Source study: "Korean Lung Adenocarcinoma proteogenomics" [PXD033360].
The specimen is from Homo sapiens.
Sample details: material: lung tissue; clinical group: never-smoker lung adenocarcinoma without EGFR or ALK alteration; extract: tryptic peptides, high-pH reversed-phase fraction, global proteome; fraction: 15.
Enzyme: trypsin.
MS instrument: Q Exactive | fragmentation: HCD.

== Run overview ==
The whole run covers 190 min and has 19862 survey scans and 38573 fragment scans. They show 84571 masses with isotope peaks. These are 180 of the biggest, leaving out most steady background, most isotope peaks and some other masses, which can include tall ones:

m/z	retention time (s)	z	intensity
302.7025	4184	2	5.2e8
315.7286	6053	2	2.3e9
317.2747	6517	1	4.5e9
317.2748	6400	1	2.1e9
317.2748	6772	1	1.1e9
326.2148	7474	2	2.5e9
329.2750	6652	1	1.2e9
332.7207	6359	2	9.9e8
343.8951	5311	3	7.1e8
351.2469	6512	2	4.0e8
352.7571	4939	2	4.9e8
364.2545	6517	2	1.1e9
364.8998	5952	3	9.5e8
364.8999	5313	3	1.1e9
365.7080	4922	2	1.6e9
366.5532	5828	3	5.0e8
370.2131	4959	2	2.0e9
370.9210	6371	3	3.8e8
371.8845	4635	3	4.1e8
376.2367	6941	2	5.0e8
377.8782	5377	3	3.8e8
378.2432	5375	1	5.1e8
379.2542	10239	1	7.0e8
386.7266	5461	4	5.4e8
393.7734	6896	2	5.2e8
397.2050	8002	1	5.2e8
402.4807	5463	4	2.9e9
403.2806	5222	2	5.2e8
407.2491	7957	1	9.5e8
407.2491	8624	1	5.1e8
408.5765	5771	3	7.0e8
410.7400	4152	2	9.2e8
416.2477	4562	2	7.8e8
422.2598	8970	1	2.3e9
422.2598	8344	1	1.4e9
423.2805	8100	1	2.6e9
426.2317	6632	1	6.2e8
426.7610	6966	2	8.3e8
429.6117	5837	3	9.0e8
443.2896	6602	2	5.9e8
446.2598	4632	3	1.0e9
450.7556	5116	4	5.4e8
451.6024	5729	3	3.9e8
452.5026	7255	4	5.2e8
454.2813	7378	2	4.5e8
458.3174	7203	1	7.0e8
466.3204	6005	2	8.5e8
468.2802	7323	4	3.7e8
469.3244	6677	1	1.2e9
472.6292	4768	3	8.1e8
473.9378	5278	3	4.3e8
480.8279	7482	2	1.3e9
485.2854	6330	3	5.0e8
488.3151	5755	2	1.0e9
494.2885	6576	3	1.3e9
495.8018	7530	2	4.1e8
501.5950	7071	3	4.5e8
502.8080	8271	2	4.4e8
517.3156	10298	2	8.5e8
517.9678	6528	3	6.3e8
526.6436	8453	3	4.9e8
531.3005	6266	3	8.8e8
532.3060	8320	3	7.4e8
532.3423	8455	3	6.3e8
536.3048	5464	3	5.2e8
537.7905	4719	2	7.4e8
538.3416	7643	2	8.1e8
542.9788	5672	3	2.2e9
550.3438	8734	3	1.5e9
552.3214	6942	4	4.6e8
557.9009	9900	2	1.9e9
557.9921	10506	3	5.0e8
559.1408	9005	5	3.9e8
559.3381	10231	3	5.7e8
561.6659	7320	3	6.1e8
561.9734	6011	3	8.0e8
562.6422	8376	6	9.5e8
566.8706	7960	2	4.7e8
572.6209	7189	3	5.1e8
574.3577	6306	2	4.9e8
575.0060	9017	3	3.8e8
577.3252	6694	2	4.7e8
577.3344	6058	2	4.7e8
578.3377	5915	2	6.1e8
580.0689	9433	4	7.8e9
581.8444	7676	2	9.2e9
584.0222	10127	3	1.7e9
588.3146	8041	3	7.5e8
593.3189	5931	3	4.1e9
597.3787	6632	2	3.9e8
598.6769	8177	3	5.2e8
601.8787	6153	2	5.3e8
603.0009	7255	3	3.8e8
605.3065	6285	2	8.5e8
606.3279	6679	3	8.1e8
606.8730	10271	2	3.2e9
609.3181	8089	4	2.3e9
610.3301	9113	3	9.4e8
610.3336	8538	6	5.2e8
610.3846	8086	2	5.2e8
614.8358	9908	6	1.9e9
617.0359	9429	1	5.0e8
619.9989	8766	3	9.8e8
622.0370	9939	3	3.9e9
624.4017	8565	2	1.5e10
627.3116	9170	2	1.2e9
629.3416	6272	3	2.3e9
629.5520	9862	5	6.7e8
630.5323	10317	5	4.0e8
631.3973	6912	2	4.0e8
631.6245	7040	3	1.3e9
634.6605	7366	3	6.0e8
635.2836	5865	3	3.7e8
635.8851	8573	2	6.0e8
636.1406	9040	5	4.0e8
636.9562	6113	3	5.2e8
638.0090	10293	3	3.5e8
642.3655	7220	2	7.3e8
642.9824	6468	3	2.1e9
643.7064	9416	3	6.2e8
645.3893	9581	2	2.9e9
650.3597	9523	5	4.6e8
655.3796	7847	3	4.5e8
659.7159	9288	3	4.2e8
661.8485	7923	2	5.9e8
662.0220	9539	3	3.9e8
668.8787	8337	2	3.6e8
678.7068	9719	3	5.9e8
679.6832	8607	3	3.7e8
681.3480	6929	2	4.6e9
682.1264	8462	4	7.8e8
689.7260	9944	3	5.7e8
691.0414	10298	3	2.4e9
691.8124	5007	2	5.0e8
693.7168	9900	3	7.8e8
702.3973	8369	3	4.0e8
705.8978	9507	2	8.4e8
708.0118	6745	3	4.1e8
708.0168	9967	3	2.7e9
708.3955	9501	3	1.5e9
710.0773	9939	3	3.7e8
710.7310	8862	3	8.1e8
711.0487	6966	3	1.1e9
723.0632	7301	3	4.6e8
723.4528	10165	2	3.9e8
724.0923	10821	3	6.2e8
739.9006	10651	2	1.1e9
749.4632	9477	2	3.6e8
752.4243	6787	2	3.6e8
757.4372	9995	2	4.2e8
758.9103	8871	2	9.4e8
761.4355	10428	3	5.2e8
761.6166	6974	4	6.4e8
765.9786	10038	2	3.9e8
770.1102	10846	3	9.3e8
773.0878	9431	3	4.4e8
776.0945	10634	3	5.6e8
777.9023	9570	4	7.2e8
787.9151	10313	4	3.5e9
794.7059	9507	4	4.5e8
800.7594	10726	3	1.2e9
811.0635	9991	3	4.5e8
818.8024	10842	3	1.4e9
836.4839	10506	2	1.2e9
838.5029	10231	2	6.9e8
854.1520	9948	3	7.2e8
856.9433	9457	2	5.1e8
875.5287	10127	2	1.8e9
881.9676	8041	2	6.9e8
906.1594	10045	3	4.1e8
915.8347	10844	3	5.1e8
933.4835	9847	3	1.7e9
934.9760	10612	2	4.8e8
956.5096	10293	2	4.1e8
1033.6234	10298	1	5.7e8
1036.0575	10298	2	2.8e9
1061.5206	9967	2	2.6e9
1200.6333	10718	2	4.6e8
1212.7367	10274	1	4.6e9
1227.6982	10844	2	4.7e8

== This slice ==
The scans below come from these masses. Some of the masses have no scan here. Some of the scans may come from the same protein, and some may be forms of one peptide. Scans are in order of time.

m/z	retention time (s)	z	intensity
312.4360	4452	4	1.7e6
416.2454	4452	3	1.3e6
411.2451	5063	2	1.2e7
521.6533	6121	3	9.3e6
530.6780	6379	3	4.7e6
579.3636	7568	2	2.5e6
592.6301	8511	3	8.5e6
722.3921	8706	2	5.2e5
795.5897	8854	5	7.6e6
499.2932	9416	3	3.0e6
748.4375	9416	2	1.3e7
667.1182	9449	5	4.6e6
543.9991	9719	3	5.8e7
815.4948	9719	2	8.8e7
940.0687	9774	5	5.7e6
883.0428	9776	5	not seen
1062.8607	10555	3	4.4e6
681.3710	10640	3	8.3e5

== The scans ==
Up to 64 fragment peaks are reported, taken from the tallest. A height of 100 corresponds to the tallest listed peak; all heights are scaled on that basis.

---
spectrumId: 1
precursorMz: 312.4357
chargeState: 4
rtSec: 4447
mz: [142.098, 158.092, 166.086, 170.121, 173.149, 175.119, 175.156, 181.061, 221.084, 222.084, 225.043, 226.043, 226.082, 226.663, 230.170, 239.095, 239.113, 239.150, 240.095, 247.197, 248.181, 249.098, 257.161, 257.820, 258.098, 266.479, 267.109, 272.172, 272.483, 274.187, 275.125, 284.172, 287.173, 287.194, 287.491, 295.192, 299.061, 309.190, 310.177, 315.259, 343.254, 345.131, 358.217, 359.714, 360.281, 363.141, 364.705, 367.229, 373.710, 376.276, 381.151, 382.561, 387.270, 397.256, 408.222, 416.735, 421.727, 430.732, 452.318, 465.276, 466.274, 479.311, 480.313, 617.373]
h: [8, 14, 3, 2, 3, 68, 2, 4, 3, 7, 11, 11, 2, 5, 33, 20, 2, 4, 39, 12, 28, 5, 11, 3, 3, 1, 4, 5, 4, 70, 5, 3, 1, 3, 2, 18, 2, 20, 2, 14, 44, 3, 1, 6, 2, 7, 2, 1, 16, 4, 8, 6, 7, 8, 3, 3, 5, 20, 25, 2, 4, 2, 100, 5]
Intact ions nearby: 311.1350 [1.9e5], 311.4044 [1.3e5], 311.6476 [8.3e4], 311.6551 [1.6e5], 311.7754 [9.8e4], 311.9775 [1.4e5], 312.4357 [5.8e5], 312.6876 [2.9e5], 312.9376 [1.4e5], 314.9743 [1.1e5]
Putative peptide: [+229.1629]-LHHENIVR [confident, 99%]
From: eIF-2-alpha kinase GCN2 (EIF2AK4, Q9P2K8)
Fragment annotation:
175.119	y(1)
274.187	y(2)
387.270	y(3)
343.254	b(1)
480.313	b(2)
617.373	b(3)
309.190	b(3)^2
373.710	b(4)^2
430.732	b(5)^2
287.491	b(5)^3
158.092	y(1)-NH3
257.161	y(2)-NH3
364.705	b(4)-H2O^2
421.727	b(5)-H2O^2
315.259	a(1)
452.318	a(2)
239.113	internal HE-CO
249.098	internal HE-H2O
267.109	internal HE
275.125	internal HH
363.141	internal HEN-H2O
381.151	internal HEN
230.170	tag ion

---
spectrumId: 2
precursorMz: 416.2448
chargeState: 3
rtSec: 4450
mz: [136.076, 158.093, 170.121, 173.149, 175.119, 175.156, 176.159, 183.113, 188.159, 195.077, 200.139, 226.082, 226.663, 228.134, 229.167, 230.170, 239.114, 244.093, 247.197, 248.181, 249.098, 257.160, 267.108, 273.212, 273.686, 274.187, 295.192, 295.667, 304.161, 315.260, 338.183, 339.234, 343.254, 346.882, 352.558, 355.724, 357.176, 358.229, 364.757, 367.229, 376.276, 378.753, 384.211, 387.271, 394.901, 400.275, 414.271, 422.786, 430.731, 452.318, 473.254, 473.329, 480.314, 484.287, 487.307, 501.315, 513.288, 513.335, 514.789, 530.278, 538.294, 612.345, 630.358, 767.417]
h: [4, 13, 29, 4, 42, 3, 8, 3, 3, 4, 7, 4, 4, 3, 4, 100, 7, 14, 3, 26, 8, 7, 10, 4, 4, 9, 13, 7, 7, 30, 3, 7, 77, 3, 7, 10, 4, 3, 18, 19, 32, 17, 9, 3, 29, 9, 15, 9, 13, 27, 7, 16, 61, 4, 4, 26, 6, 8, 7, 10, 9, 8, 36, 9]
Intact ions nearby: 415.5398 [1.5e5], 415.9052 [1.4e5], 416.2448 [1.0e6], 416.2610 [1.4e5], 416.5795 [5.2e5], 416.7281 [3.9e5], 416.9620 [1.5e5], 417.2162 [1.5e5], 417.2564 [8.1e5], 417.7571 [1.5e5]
The same neutral mass as scan 1, in a different charge state and at about the same time. The peaks in common include that scan's b(1), b(2), b(5)^2, y(1), y(2) and y(3).
Putative peptide: [+229.1629]-LHHENIVR [confident, 99%]
From: eIF-2-alpha kinase GCN2 (EIF2AK4, Q9P2K8)
Fragment annotation:
175.119	y(1)
274.187	y(2)
387.271	y(3)
501.315	y(4)
630.358	y(5)
767.417	y(6)
384.211	y(6)^2
343.254	b(1)
480.314	b(2)
430.731	b(5)^2
158.093	y(1)-NH3
257.160	y(2)-NH3
484.287	y(4)-NH3
612.345	y(5)-H2O
315.260	a(1)
452.318	a(2)
200.139	internal NI-CO
226.082	internal EN-H2O
228.134	internal NI
239.114	internal HE-CO
244.093	internal EN
249.098	internal HE-H2O
267.108	internal HE
357.176	internal ENI
230.170	tag ion

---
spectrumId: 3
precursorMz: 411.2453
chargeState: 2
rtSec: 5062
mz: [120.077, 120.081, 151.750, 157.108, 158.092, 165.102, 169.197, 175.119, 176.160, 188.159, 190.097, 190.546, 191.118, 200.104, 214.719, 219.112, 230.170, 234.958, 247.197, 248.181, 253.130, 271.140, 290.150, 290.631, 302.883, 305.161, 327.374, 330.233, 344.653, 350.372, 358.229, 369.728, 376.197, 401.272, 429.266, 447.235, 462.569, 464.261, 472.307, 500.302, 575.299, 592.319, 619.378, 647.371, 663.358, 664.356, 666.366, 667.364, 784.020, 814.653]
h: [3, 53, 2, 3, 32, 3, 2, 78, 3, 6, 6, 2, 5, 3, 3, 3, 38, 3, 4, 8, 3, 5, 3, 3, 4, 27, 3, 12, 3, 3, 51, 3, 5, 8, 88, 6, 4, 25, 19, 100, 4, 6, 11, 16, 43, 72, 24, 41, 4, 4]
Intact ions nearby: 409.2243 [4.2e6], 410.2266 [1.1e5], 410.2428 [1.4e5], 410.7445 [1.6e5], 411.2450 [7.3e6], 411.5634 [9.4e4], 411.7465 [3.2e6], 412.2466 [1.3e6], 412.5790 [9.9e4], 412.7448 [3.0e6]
Putative peptide: no peptide assigned

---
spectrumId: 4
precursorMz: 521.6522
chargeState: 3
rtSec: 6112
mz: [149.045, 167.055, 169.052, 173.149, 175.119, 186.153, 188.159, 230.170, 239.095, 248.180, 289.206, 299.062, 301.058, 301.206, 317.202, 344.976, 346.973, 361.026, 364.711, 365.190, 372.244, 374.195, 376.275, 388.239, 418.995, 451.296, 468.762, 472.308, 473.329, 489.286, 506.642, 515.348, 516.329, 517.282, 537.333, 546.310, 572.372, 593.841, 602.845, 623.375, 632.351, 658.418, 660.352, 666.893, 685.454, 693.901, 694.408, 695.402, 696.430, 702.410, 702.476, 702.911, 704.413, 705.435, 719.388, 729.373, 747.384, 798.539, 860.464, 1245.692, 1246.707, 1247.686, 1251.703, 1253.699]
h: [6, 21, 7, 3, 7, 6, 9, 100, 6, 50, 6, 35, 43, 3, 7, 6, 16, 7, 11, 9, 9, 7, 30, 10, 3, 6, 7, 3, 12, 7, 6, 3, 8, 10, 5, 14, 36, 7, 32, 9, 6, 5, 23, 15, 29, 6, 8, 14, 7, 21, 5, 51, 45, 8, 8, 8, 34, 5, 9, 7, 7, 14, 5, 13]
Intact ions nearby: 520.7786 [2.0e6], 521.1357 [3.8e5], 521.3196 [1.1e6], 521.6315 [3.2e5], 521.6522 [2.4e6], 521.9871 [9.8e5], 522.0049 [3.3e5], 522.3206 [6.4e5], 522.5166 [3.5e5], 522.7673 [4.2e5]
Putative peptide: [+229.1629]-SATGNSILGRK[+229.1629] with an M+1 precursor [confident, 99%]
From: GTPase IMAP family member 4 (GIMAP4, Q9NUV9)
Fragment annotation:
376.275	y(1)
702.476	y(4)
537.333	y(8)^2
623.375	y(10)^2
317.202	b(1)
388.239	b(2)
489.286	b(3)
546.310	b(4)
660.352	b(5)
747.384	b(6)
860.464	b(7)
593.841	b(10)^2
515.348	y(2)-NH3
572.372	y(3)-NH3
685.454	y(4)-NH3
798.539	y(5)-NH3
729.373	b(6)-H2O
289.206	a(1)
632.351	a(5)
719.388	a(6)
230.170	tag ion

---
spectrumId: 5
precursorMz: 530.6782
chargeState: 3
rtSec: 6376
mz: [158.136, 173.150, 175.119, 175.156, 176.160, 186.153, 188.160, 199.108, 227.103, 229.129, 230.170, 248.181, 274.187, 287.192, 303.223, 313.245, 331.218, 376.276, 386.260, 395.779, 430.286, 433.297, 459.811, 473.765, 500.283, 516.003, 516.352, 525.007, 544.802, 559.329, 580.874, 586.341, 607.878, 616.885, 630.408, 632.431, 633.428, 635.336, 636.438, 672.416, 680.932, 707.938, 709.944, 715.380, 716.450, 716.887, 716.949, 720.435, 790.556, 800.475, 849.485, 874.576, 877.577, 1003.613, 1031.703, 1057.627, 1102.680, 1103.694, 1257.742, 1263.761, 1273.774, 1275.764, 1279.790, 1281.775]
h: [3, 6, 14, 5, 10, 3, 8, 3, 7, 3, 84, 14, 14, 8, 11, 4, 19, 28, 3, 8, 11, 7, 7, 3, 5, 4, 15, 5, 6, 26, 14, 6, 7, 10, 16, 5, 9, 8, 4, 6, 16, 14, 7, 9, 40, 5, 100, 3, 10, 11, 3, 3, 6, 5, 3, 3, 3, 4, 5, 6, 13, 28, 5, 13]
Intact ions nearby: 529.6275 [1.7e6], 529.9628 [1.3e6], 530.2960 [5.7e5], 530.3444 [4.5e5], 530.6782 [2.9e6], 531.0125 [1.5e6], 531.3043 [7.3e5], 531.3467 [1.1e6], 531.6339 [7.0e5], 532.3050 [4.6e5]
Putative peptide: [+229.1629]-TVELQGK[+229.1629]K[+229.1629] [confident, 98%]
From: Ras-related protein Rab-10 (RAB10, P61026)
Fragment annotation:
376.276	y(1)
790.556	y(3)
395.779	y(3)^2
459.811	y(4)^2
1031.703	y(5)
516.352	y(5)^2
580.874	y(6)^2
630.408	y(7)^2
331.218	b(1)
430.286	b(2)
559.329	b(3)
672.416	b(4)
800.475	b(5)
607.878	b(7)^2
303.223	a(1)
525.007	parent-NH3^3
230.170	tag ion

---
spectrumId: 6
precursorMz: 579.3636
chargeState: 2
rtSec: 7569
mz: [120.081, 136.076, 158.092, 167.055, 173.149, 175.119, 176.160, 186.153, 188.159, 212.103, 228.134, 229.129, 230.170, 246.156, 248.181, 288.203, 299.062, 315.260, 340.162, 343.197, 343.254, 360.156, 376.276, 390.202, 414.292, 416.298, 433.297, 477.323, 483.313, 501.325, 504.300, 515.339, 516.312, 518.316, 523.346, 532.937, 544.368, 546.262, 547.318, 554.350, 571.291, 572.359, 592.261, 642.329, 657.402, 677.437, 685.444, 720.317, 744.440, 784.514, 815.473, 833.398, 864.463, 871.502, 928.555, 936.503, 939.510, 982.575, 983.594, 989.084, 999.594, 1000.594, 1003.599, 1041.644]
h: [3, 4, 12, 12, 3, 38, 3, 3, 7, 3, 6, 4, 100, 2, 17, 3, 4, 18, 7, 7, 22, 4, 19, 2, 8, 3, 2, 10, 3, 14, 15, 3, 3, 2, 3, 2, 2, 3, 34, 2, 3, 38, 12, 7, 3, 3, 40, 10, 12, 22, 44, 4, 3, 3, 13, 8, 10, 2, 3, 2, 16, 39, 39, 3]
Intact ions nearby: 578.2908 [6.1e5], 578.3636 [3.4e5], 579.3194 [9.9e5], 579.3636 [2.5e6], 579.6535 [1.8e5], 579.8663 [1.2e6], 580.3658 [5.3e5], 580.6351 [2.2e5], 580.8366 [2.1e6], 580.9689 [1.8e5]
Putative peptide: [+229.1629]-IASAIVQAR [confident, 99%]
From: 12S rRNA N(4)-cytidine methyltransferase METTL15 (METTL15, A6NJ78)
Fragment annotation:
175.119	y(1)
246.156	y(2)
657.402	y(6)
744.440	y(7)
815.473	y(8)
343.254	b(1)
414.292	b(2)
501.325	b(3)
572.359	b(4)
685.444	b(5)
784.514	b(6)
158.092	y(1)-NH3
229.129	y(2)-NH3
483.313	b(3)-H2O
554.350	b(4)-H2O
315.260	a(1)
544.368	a(4)
343.197	internal ASAI
230.170	tag ion

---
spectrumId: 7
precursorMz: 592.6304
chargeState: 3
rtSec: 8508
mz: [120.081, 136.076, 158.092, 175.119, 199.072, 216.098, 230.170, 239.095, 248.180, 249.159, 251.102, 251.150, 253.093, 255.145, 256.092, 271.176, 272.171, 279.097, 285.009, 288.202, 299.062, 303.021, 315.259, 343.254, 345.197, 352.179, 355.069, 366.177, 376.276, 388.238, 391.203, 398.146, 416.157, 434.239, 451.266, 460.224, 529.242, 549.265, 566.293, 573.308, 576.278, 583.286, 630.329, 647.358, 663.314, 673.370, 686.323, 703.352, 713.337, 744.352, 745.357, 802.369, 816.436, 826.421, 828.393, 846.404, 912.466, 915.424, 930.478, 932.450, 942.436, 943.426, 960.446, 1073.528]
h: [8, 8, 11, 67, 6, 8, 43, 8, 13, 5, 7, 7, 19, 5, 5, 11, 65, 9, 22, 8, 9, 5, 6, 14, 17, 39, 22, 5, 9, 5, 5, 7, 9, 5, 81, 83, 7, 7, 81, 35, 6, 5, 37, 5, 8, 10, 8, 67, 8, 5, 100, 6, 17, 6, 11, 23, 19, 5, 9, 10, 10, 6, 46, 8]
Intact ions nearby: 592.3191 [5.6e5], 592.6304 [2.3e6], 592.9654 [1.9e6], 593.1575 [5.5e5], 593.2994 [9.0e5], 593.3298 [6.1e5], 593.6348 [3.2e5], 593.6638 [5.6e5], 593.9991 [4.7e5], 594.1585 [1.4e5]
Putative peptide: [+229.1629]-DDLGDTNLHDYLR [confident, 99%]
From: GTPase IMAP family member 4 (GIMAP4, Q9NUV9)
Fragment annotation:
175.119	y(1)
288.202	y(2)
451.266	y(3)
566.293	y(4)
703.352	y(5)
352.179	y(5)^2
816.436	y(6)
930.478	y(7)
345.197	b(1)
460.224	b(2)
573.308	b(3)
630.329	b(4)
745.357	b(5)
846.404	b(6)
960.446	b(7)
1073.528	b(8)
663.314	b(10)^2
158.092	y(1)-NH3
271.176	y(2)-NH3
434.239	y(3)-NH3
549.265	y(4)-NH3
686.323	y(5)-NH3
912.466	y(7)-H2O
828.393	b(6)-H2O
942.436	b(7)-H2O
943.426	b(7)-NH3
932.450	a(7)
216.098	internal TN
251.102	internal DY-CO
251.150	internal LH
253.093	internal HD
279.097	internal DY
366.177	internal LHD
416.157	internal HDY
529.242	internal LHDY
136.076	Y immonium
230.170	tag ion

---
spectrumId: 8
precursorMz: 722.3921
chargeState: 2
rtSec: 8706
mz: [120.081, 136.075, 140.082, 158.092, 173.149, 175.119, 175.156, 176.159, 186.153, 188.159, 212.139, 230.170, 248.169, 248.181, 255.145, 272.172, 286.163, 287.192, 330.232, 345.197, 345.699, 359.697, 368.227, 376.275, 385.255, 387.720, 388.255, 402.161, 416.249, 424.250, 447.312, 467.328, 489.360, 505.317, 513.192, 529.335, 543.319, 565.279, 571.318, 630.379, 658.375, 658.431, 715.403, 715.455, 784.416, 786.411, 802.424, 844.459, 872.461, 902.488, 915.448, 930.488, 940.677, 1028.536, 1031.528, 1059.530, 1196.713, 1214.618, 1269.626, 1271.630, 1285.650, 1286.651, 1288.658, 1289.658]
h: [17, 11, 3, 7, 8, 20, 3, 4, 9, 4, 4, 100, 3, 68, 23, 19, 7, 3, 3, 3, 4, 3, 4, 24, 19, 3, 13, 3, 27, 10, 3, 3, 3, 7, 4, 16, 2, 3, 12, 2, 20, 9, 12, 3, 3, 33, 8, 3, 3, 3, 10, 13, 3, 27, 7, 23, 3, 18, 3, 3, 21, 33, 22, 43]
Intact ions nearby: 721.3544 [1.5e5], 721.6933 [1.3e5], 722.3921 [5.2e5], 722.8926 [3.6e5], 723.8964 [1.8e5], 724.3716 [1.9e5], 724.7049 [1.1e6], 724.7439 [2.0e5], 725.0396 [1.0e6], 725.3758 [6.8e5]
Putative peptide: [+229.1629]-WLQ[+0.9840]GSQELPR [confident, 99%]
From: Immunoglobulin heavy constant alpha 1 (IGHA1, P01876) (or a close relative)
Fragment annotation:
175.119	y(1)
272.172	y(2)
385.255	y(3)
786.411	y(7)
915.448	y(8)
1028.536	y(9)
416.249	b(1)
529.335	b(2)
658.375	b(3)
715.403	b(4)
802.424	b(5)
930.488	b(6)
1059.530	b(7)
158.092	y(1)-NH3
255.145	y(2)-NH3
368.227	y(3)-NH3
784.416	b(5)-H2O
388.255	a(1)
630.379	a(3)
902.488	a(6)
1031.528	a(7)
402.161	internal Q[+0.9840]GSQ
230.170	tag ion

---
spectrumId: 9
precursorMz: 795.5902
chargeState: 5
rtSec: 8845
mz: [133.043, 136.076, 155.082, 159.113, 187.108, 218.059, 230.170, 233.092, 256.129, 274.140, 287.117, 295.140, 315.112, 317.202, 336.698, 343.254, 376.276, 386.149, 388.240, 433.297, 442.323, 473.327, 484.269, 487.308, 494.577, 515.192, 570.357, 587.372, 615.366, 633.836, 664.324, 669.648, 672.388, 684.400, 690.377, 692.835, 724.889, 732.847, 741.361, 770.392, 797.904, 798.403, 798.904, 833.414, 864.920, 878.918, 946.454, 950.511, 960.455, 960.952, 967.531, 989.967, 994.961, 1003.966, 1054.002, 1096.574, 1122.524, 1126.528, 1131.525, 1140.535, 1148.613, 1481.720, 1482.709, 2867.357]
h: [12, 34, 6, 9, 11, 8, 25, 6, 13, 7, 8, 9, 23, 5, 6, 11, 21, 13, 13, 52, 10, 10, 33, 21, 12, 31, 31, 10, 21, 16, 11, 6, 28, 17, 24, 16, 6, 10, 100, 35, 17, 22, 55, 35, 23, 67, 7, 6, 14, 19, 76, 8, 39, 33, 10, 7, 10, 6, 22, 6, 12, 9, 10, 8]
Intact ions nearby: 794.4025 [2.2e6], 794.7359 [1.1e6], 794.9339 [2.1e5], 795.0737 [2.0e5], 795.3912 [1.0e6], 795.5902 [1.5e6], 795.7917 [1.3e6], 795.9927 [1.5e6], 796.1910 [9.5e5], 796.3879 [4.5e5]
Putative peptide: [+229.1629]-SAVQGPPERDLC[+57.0215]GC[+57.0215]YSVSSVLPGC[+57.0215]AEPWNHGK[+229.1629] with an M+1 precursor [confident, 99%]
From: Immunoglobulin heavy constant alpha 1 (IGHA1, P01876)
Fragment annotation:
376.276	y(1)
433.297	y(2)
570.357	y(3)
684.400	y(4)
967.531	y(6)
484.269	y(6)^2
1096.574	y(7)
664.324	y(9)^2
692.835	y(10)^2
1481.720	y(11)
741.361	y(11)^2
494.577	y(11)^3
797.904	y(12)^2
317.202	b(1)
388.240	b(2)
487.308	b(3)
615.366	b(4)
672.388	b(5)
633.836	b(10)^2
690.377	b(11)^2
770.392	b(12)^2
798.904	b(13)^2
878.918	b(14)^2
960.455	b(15)^2
1003.966	b(16)^2
1140.535	b(19)^2
950.511	y(6)-NH3
732.847	y(11)-NH3^2
994.961	b(16)-H2O^2
1131.525	b(19)-H2O^2
587.372	a(4)
155.082	internal GP
159.113	internal SV-CO
187.108	internal SV
218.059	internal C[+57.0215]G
256.129	internal SVS-H2O
274.140	internal SVS
315.112	internal PGC[+57.0215]
386.149	internal PGC[+57.0215]A
515.192	internal PGC[+57.0215]AE
133.043	C(cam) immonium
136.076	Y immonium
230.170	tag ion
798.403	y(12)^2 M+1
960.952	b(15)^2 M+1

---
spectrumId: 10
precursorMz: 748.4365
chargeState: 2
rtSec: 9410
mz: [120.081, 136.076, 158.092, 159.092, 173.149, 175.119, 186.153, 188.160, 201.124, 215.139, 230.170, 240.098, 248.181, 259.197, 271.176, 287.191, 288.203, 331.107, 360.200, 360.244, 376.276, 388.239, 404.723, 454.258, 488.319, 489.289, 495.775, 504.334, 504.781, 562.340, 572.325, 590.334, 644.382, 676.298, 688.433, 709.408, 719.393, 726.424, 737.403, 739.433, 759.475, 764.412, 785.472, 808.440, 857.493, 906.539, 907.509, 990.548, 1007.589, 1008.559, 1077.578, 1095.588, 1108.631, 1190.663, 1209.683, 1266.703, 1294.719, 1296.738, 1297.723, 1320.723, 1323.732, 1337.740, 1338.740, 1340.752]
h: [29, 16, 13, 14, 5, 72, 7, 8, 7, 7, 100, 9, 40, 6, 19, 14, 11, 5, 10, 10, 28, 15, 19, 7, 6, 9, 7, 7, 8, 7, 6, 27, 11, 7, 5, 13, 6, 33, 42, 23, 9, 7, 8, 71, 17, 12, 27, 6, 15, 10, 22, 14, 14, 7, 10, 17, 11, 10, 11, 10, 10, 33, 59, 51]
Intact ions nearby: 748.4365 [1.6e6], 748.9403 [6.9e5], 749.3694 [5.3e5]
Putative peptide: [+229.1629]-GTTTFAVTSILR [confident, 99%]
From: Immunoglobulin heavy constant alpha 1 (IGHA1, P01876)
Fragment annotation:
175.119	y(1)
288.203	y(2)
488.319	y(4)
688.433	y(6)
759.475	y(7)
906.539	y(8)
1007.589	y(9)
1108.631	y(10)
1209.683	y(11)
287.191	b(1)
388.239	b(2)
489.289	b(3)
590.334	b(4)
737.403	b(5)
808.440	b(6)
907.509	b(7)
1008.559	b(8)
1095.588	b(9)
158.092	y(1)-NH3
271.176	y(2)-NH3
572.325	b(4)-H2O
719.393	b(5)-H2O
990.548	b(8)-H2O
1077.578	b(9)-H2O
1190.663	b(10)-H2O
259.197	a(1)
360.244	a(2)
562.340	a(4)
709.408	a(5)
739.433	parent-H2O^2
201.124	internal VT
120.081	F immonium
230.170	tag ion

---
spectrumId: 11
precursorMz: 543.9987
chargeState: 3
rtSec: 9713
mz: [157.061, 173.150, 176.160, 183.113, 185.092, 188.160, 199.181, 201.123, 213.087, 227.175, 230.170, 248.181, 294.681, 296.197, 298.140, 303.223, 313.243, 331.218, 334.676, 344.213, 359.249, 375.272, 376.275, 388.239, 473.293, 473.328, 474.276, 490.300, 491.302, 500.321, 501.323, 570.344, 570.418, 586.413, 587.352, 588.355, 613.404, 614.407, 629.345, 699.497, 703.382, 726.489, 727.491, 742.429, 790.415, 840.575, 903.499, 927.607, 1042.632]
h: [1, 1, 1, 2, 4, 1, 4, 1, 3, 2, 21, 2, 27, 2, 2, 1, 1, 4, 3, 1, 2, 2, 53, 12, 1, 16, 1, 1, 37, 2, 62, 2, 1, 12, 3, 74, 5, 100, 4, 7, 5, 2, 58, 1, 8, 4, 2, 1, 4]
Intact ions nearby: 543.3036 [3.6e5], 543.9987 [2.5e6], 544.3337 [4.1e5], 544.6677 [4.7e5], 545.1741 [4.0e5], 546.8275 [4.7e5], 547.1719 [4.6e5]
Putative peptide: [+229.1629]-TGLLLLSDPDK[+229.1629] [confident, 99%]
From: Inter-alpha-trypsin inhibitor heavy chain H4 (ITIH4, Q14624)
Fragment annotation:
376.275	y(1)
491.302	y(2)
588.355	y(3)
294.681	y(3)^2
703.382	y(4)
790.415	y(5)
903.499	y(6)
331.218	b(1)
388.239	b(2)
501.323	b(3)
614.407	b(4)
727.491	b(5)
840.575	b(6)
927.607	b(7)
1042.632	b(8)
359.249	y(1)-NH3
473.293	y(2)-H2O
474.276	y(2)-NH3
570.344	y(3)-H2O
303.223	a(1)
473.328	a(3)
586.413	a(4)
699.497	a(5)
183.113	internal LS-H2O
185.092	internal DP-CO
199.181	internal LL-CO
201.123	internal LS
213.087	internal DP
227.175	internal LL
230.170	tag ion

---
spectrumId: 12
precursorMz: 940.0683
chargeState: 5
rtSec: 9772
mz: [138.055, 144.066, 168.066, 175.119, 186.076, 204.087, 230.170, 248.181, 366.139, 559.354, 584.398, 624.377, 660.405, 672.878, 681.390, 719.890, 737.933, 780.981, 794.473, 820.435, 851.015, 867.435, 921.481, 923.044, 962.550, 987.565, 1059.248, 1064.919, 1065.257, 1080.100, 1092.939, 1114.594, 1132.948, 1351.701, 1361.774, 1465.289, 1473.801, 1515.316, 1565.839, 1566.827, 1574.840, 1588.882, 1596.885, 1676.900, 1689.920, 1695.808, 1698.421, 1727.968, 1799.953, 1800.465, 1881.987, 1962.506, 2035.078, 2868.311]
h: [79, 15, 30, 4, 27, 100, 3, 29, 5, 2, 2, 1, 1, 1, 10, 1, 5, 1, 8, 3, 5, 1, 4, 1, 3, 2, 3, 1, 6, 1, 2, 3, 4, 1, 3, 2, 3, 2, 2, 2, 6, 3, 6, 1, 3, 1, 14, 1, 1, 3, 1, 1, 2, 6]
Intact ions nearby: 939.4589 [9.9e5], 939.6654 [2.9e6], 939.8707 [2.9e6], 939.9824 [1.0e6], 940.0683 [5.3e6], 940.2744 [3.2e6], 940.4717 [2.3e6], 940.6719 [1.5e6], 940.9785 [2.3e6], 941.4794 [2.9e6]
Putative peptide: [+229.1629]-LSLHRPALEDLLLGSEAN[+1501.5553]LTC[+57.0215]TLTGLR with an M+2 precursor [probable, 90%]
From: Immunoglobulin heavy constant alpha 1 (IGHA1, P01876) (or a close relative)
Fragment annotation:
175.119	y(1)
559.354	y(5)
660.405	y(6)
820.435	y(7)
921.481	y(8)
1361.774	b(10)
681.390	b(10)^2
737.933	b(11)^2
794.473	b(12)^2
851.015	b(13)^2
923.044	b(15)^2
987.565	b(16)^2
1080.100	b(18)^2
672.878	b(10)-NH3^2
138.055	oxonium HexNAc fragment
144.066	oxonium HexNAc fragment
168.066	oxonium HexNAc-2H2O
186.076	oxonium HexNAc-H2O
204.087	oxonium HexNAc
366.139	oxonium HexHexNAc
1064.919	Y0^3
1596.885	Y0^2
1698.421	Y1^2
1799.953	Y2^2
230.170	tag ion
1065.257	Y0^3 M+1
1800.465	Y2^2 M+1

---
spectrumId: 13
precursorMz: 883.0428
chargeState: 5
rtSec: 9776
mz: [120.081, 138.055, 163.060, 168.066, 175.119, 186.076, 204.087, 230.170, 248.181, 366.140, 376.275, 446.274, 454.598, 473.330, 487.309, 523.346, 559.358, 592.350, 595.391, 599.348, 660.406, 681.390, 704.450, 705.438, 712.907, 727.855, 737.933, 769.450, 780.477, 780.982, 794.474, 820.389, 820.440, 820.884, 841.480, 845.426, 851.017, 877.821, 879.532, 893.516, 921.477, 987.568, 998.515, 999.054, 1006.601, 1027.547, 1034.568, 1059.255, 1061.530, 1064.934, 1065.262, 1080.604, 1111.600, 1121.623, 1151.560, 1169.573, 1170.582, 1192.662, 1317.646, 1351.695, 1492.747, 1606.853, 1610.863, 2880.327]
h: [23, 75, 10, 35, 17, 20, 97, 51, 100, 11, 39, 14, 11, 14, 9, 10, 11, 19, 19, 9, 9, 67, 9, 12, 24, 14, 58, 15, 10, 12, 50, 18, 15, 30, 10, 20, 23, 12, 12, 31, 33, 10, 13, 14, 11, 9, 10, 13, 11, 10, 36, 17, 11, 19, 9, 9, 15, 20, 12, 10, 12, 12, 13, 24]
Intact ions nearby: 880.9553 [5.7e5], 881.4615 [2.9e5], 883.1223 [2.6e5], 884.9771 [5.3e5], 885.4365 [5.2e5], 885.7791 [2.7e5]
Putative peptide: not identified

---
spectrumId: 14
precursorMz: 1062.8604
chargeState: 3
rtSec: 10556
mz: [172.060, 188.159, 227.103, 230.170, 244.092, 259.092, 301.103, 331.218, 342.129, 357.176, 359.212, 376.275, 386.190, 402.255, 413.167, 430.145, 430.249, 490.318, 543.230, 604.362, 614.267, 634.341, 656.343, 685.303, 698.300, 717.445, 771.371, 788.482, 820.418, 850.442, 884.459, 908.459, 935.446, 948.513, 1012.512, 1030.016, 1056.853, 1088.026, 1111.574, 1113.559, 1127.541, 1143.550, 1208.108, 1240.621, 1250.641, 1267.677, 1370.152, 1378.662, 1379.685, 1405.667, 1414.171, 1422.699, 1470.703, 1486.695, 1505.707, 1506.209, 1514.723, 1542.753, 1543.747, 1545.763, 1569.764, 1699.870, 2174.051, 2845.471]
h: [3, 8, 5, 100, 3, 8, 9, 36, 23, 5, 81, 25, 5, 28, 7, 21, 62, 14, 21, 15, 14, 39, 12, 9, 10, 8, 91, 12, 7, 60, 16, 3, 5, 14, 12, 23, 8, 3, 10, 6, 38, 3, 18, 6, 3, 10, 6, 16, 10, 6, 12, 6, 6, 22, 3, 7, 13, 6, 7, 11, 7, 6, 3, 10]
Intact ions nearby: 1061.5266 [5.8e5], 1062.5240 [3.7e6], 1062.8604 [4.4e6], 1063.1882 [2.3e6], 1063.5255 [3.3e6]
Putative peptide: [+229.1629]-EAPEDIQDLMDIFGDRYC[+57.0215]ALNNK[+229.1629] with an M+1 precursor [confident, 99%]
From: GTPase IMAP family member 4 (GIMAP4, Q9NUV9)
Fragment annotation:
376.275	y(1)
490.318	y(2)
604.362	y(3)
717.445	y(4)
788.482	y(5)
948.513	y(6)
1111.574	y(7)
1267.677	y(8)
634.341	y(8)^2
1699.870	y(12)
850.442	y(12)^2
1030.016	y(15)^2
2174.051	y(16)
1208.108	y(18)^2
1378.662	y(21)^2
1414.171	y(22)^2
359.212	b(1)
430.249	b(2)
656.343	b(4)
771.371	b(5)
884.459	b(6)
1012.512	b(7)
1127.541	b(8)
1240.621	b(9)
1486.695	b(11)
1250.641	y(8)-NH3
1422.699	y(10)-NH3
1569.764	y(11)-NH3
1370.152	y(21)-NH3^2
331.218	a(1)
402.255	a(2)
1056.853	parent-NH3^3
227.103	internal PE
244.092	internal QD
342.129	internal PED
357.176	internal DIQ
413.167	internal APED
698.300	internal PEDIQD
230.170	tag ion

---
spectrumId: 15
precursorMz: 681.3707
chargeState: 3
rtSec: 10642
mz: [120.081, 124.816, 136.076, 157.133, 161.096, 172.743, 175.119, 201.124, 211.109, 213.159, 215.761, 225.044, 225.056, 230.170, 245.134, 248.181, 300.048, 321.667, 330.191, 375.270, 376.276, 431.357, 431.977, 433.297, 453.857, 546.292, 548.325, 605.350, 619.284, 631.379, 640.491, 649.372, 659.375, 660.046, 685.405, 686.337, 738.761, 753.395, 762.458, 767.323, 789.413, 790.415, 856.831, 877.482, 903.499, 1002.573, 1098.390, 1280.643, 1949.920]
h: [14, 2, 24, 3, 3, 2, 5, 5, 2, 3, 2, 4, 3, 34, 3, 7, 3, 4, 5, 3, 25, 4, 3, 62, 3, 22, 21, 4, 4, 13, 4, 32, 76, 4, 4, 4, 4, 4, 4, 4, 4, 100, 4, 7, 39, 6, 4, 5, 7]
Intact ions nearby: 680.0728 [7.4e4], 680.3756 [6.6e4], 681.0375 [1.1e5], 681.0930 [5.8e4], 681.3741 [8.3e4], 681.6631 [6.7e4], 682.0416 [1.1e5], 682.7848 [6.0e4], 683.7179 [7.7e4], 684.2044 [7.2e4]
Putative peptide: [+229.1629]-GAMGIMLVYDITN[+0.9840]GK[+229.1629] [confident, 99%]
From: Ras-related protein Rab-10 (RAB10, P61026)
Fragment annotation:
376.276	y(1)
433.297	y(2)
548.325	y(3)
649.372	y(4)
762.458	y(5)
877.482	y(6)
546.292	b(4)
659.375	b(5)
790.415	b(6)
903.499	b(7)
1002.573	b(8)
631.379	a(5)
213.159	internal LV
136.076	Y immonium
230.170	tag ion

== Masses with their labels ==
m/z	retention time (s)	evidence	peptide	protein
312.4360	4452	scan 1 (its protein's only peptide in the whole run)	[+229.1629]-LHHENIVR	EIF2AK4 (rests on one peptide)
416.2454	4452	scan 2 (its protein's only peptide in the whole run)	[+229.1629]-LHHENIVR	EIF2AK4 (rests on one peptide)
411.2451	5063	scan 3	not assigned	-
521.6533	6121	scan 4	[+229.1629]-SATGNSILGRK[+229.1629] with an M+1 precursor	GIMAP4
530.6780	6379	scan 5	[+229.1629]-TVELQGK[+229.1629]K[+229.1629]	RAB10
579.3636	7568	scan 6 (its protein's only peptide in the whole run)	[+229.1629]-IASAIVQAR	METTL15 (rests on one peptide)
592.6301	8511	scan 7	[+229.1629]-DDLGDTNLHDYLR	GIMAP4
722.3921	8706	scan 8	[+229.1629]-WLQ[+0.9840]GSQELPR	IGHA1 (or a close relative)
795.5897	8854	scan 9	[+229.1629]-SAVQGPPERDLC[+57.0215]GC[+57.0215]YSVSSVLPGC[+57.0215]AEPWNHGK[+229.1629] with an M+1 precursor	IGHA1
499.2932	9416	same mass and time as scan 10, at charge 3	[+229.1629]-GTTTFAVTSILR	IGHA1
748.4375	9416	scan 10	[+229.1629]-GTTTFAVTSILR	IGHA1
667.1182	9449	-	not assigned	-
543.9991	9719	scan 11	[+229.1629]-TGLLLLSDPDK[+229.1629]	ITIH4
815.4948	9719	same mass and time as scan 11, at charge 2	[+229.1629]-TGLLLLSDPDK[+229.1629]	ITIH4
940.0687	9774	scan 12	[+229.1629]-LSLHRPALEDLLLGSEAN[+1501.5553]LTC[+57.0215]TLTGLR with an M+2 precursor	IGHA1 (or a close relative)
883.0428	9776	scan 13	not assigned	-
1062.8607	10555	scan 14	[+229.1629]-EAPEDIQDLMDIFGDRYC[+57.0215]ALNNK[+229.1629] with an M+1 precursor	GIMAP4
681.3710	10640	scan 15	[+229.1629]-GAMGIMLVYDITN[+0.9840]GK[+229.1629]	RAB10

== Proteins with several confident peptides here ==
- Scans 4, 7 and 14: 3 peptides of GTPase IMAP family member 4 (GIMAP4, Q9NUV9). These scans cover residues 44-54 and 157-192 of its 329 residues.
- Scans 5 and 15: 2 peptides of Ras-related protein Rab-10 (RAB10, P61026). These scans cover residues 50-57 and 81-95 of its 200 residues.
- Scans 8, 9, 10 and 12: 4 peptides of Immunoglobulin heavy constant alpha 1 (IGHA1, P01876). These scans cover residues 127-153, 169-200, 264-273 and 288-299 of its 398 residues. 2 of the peptides could also come from a close relative.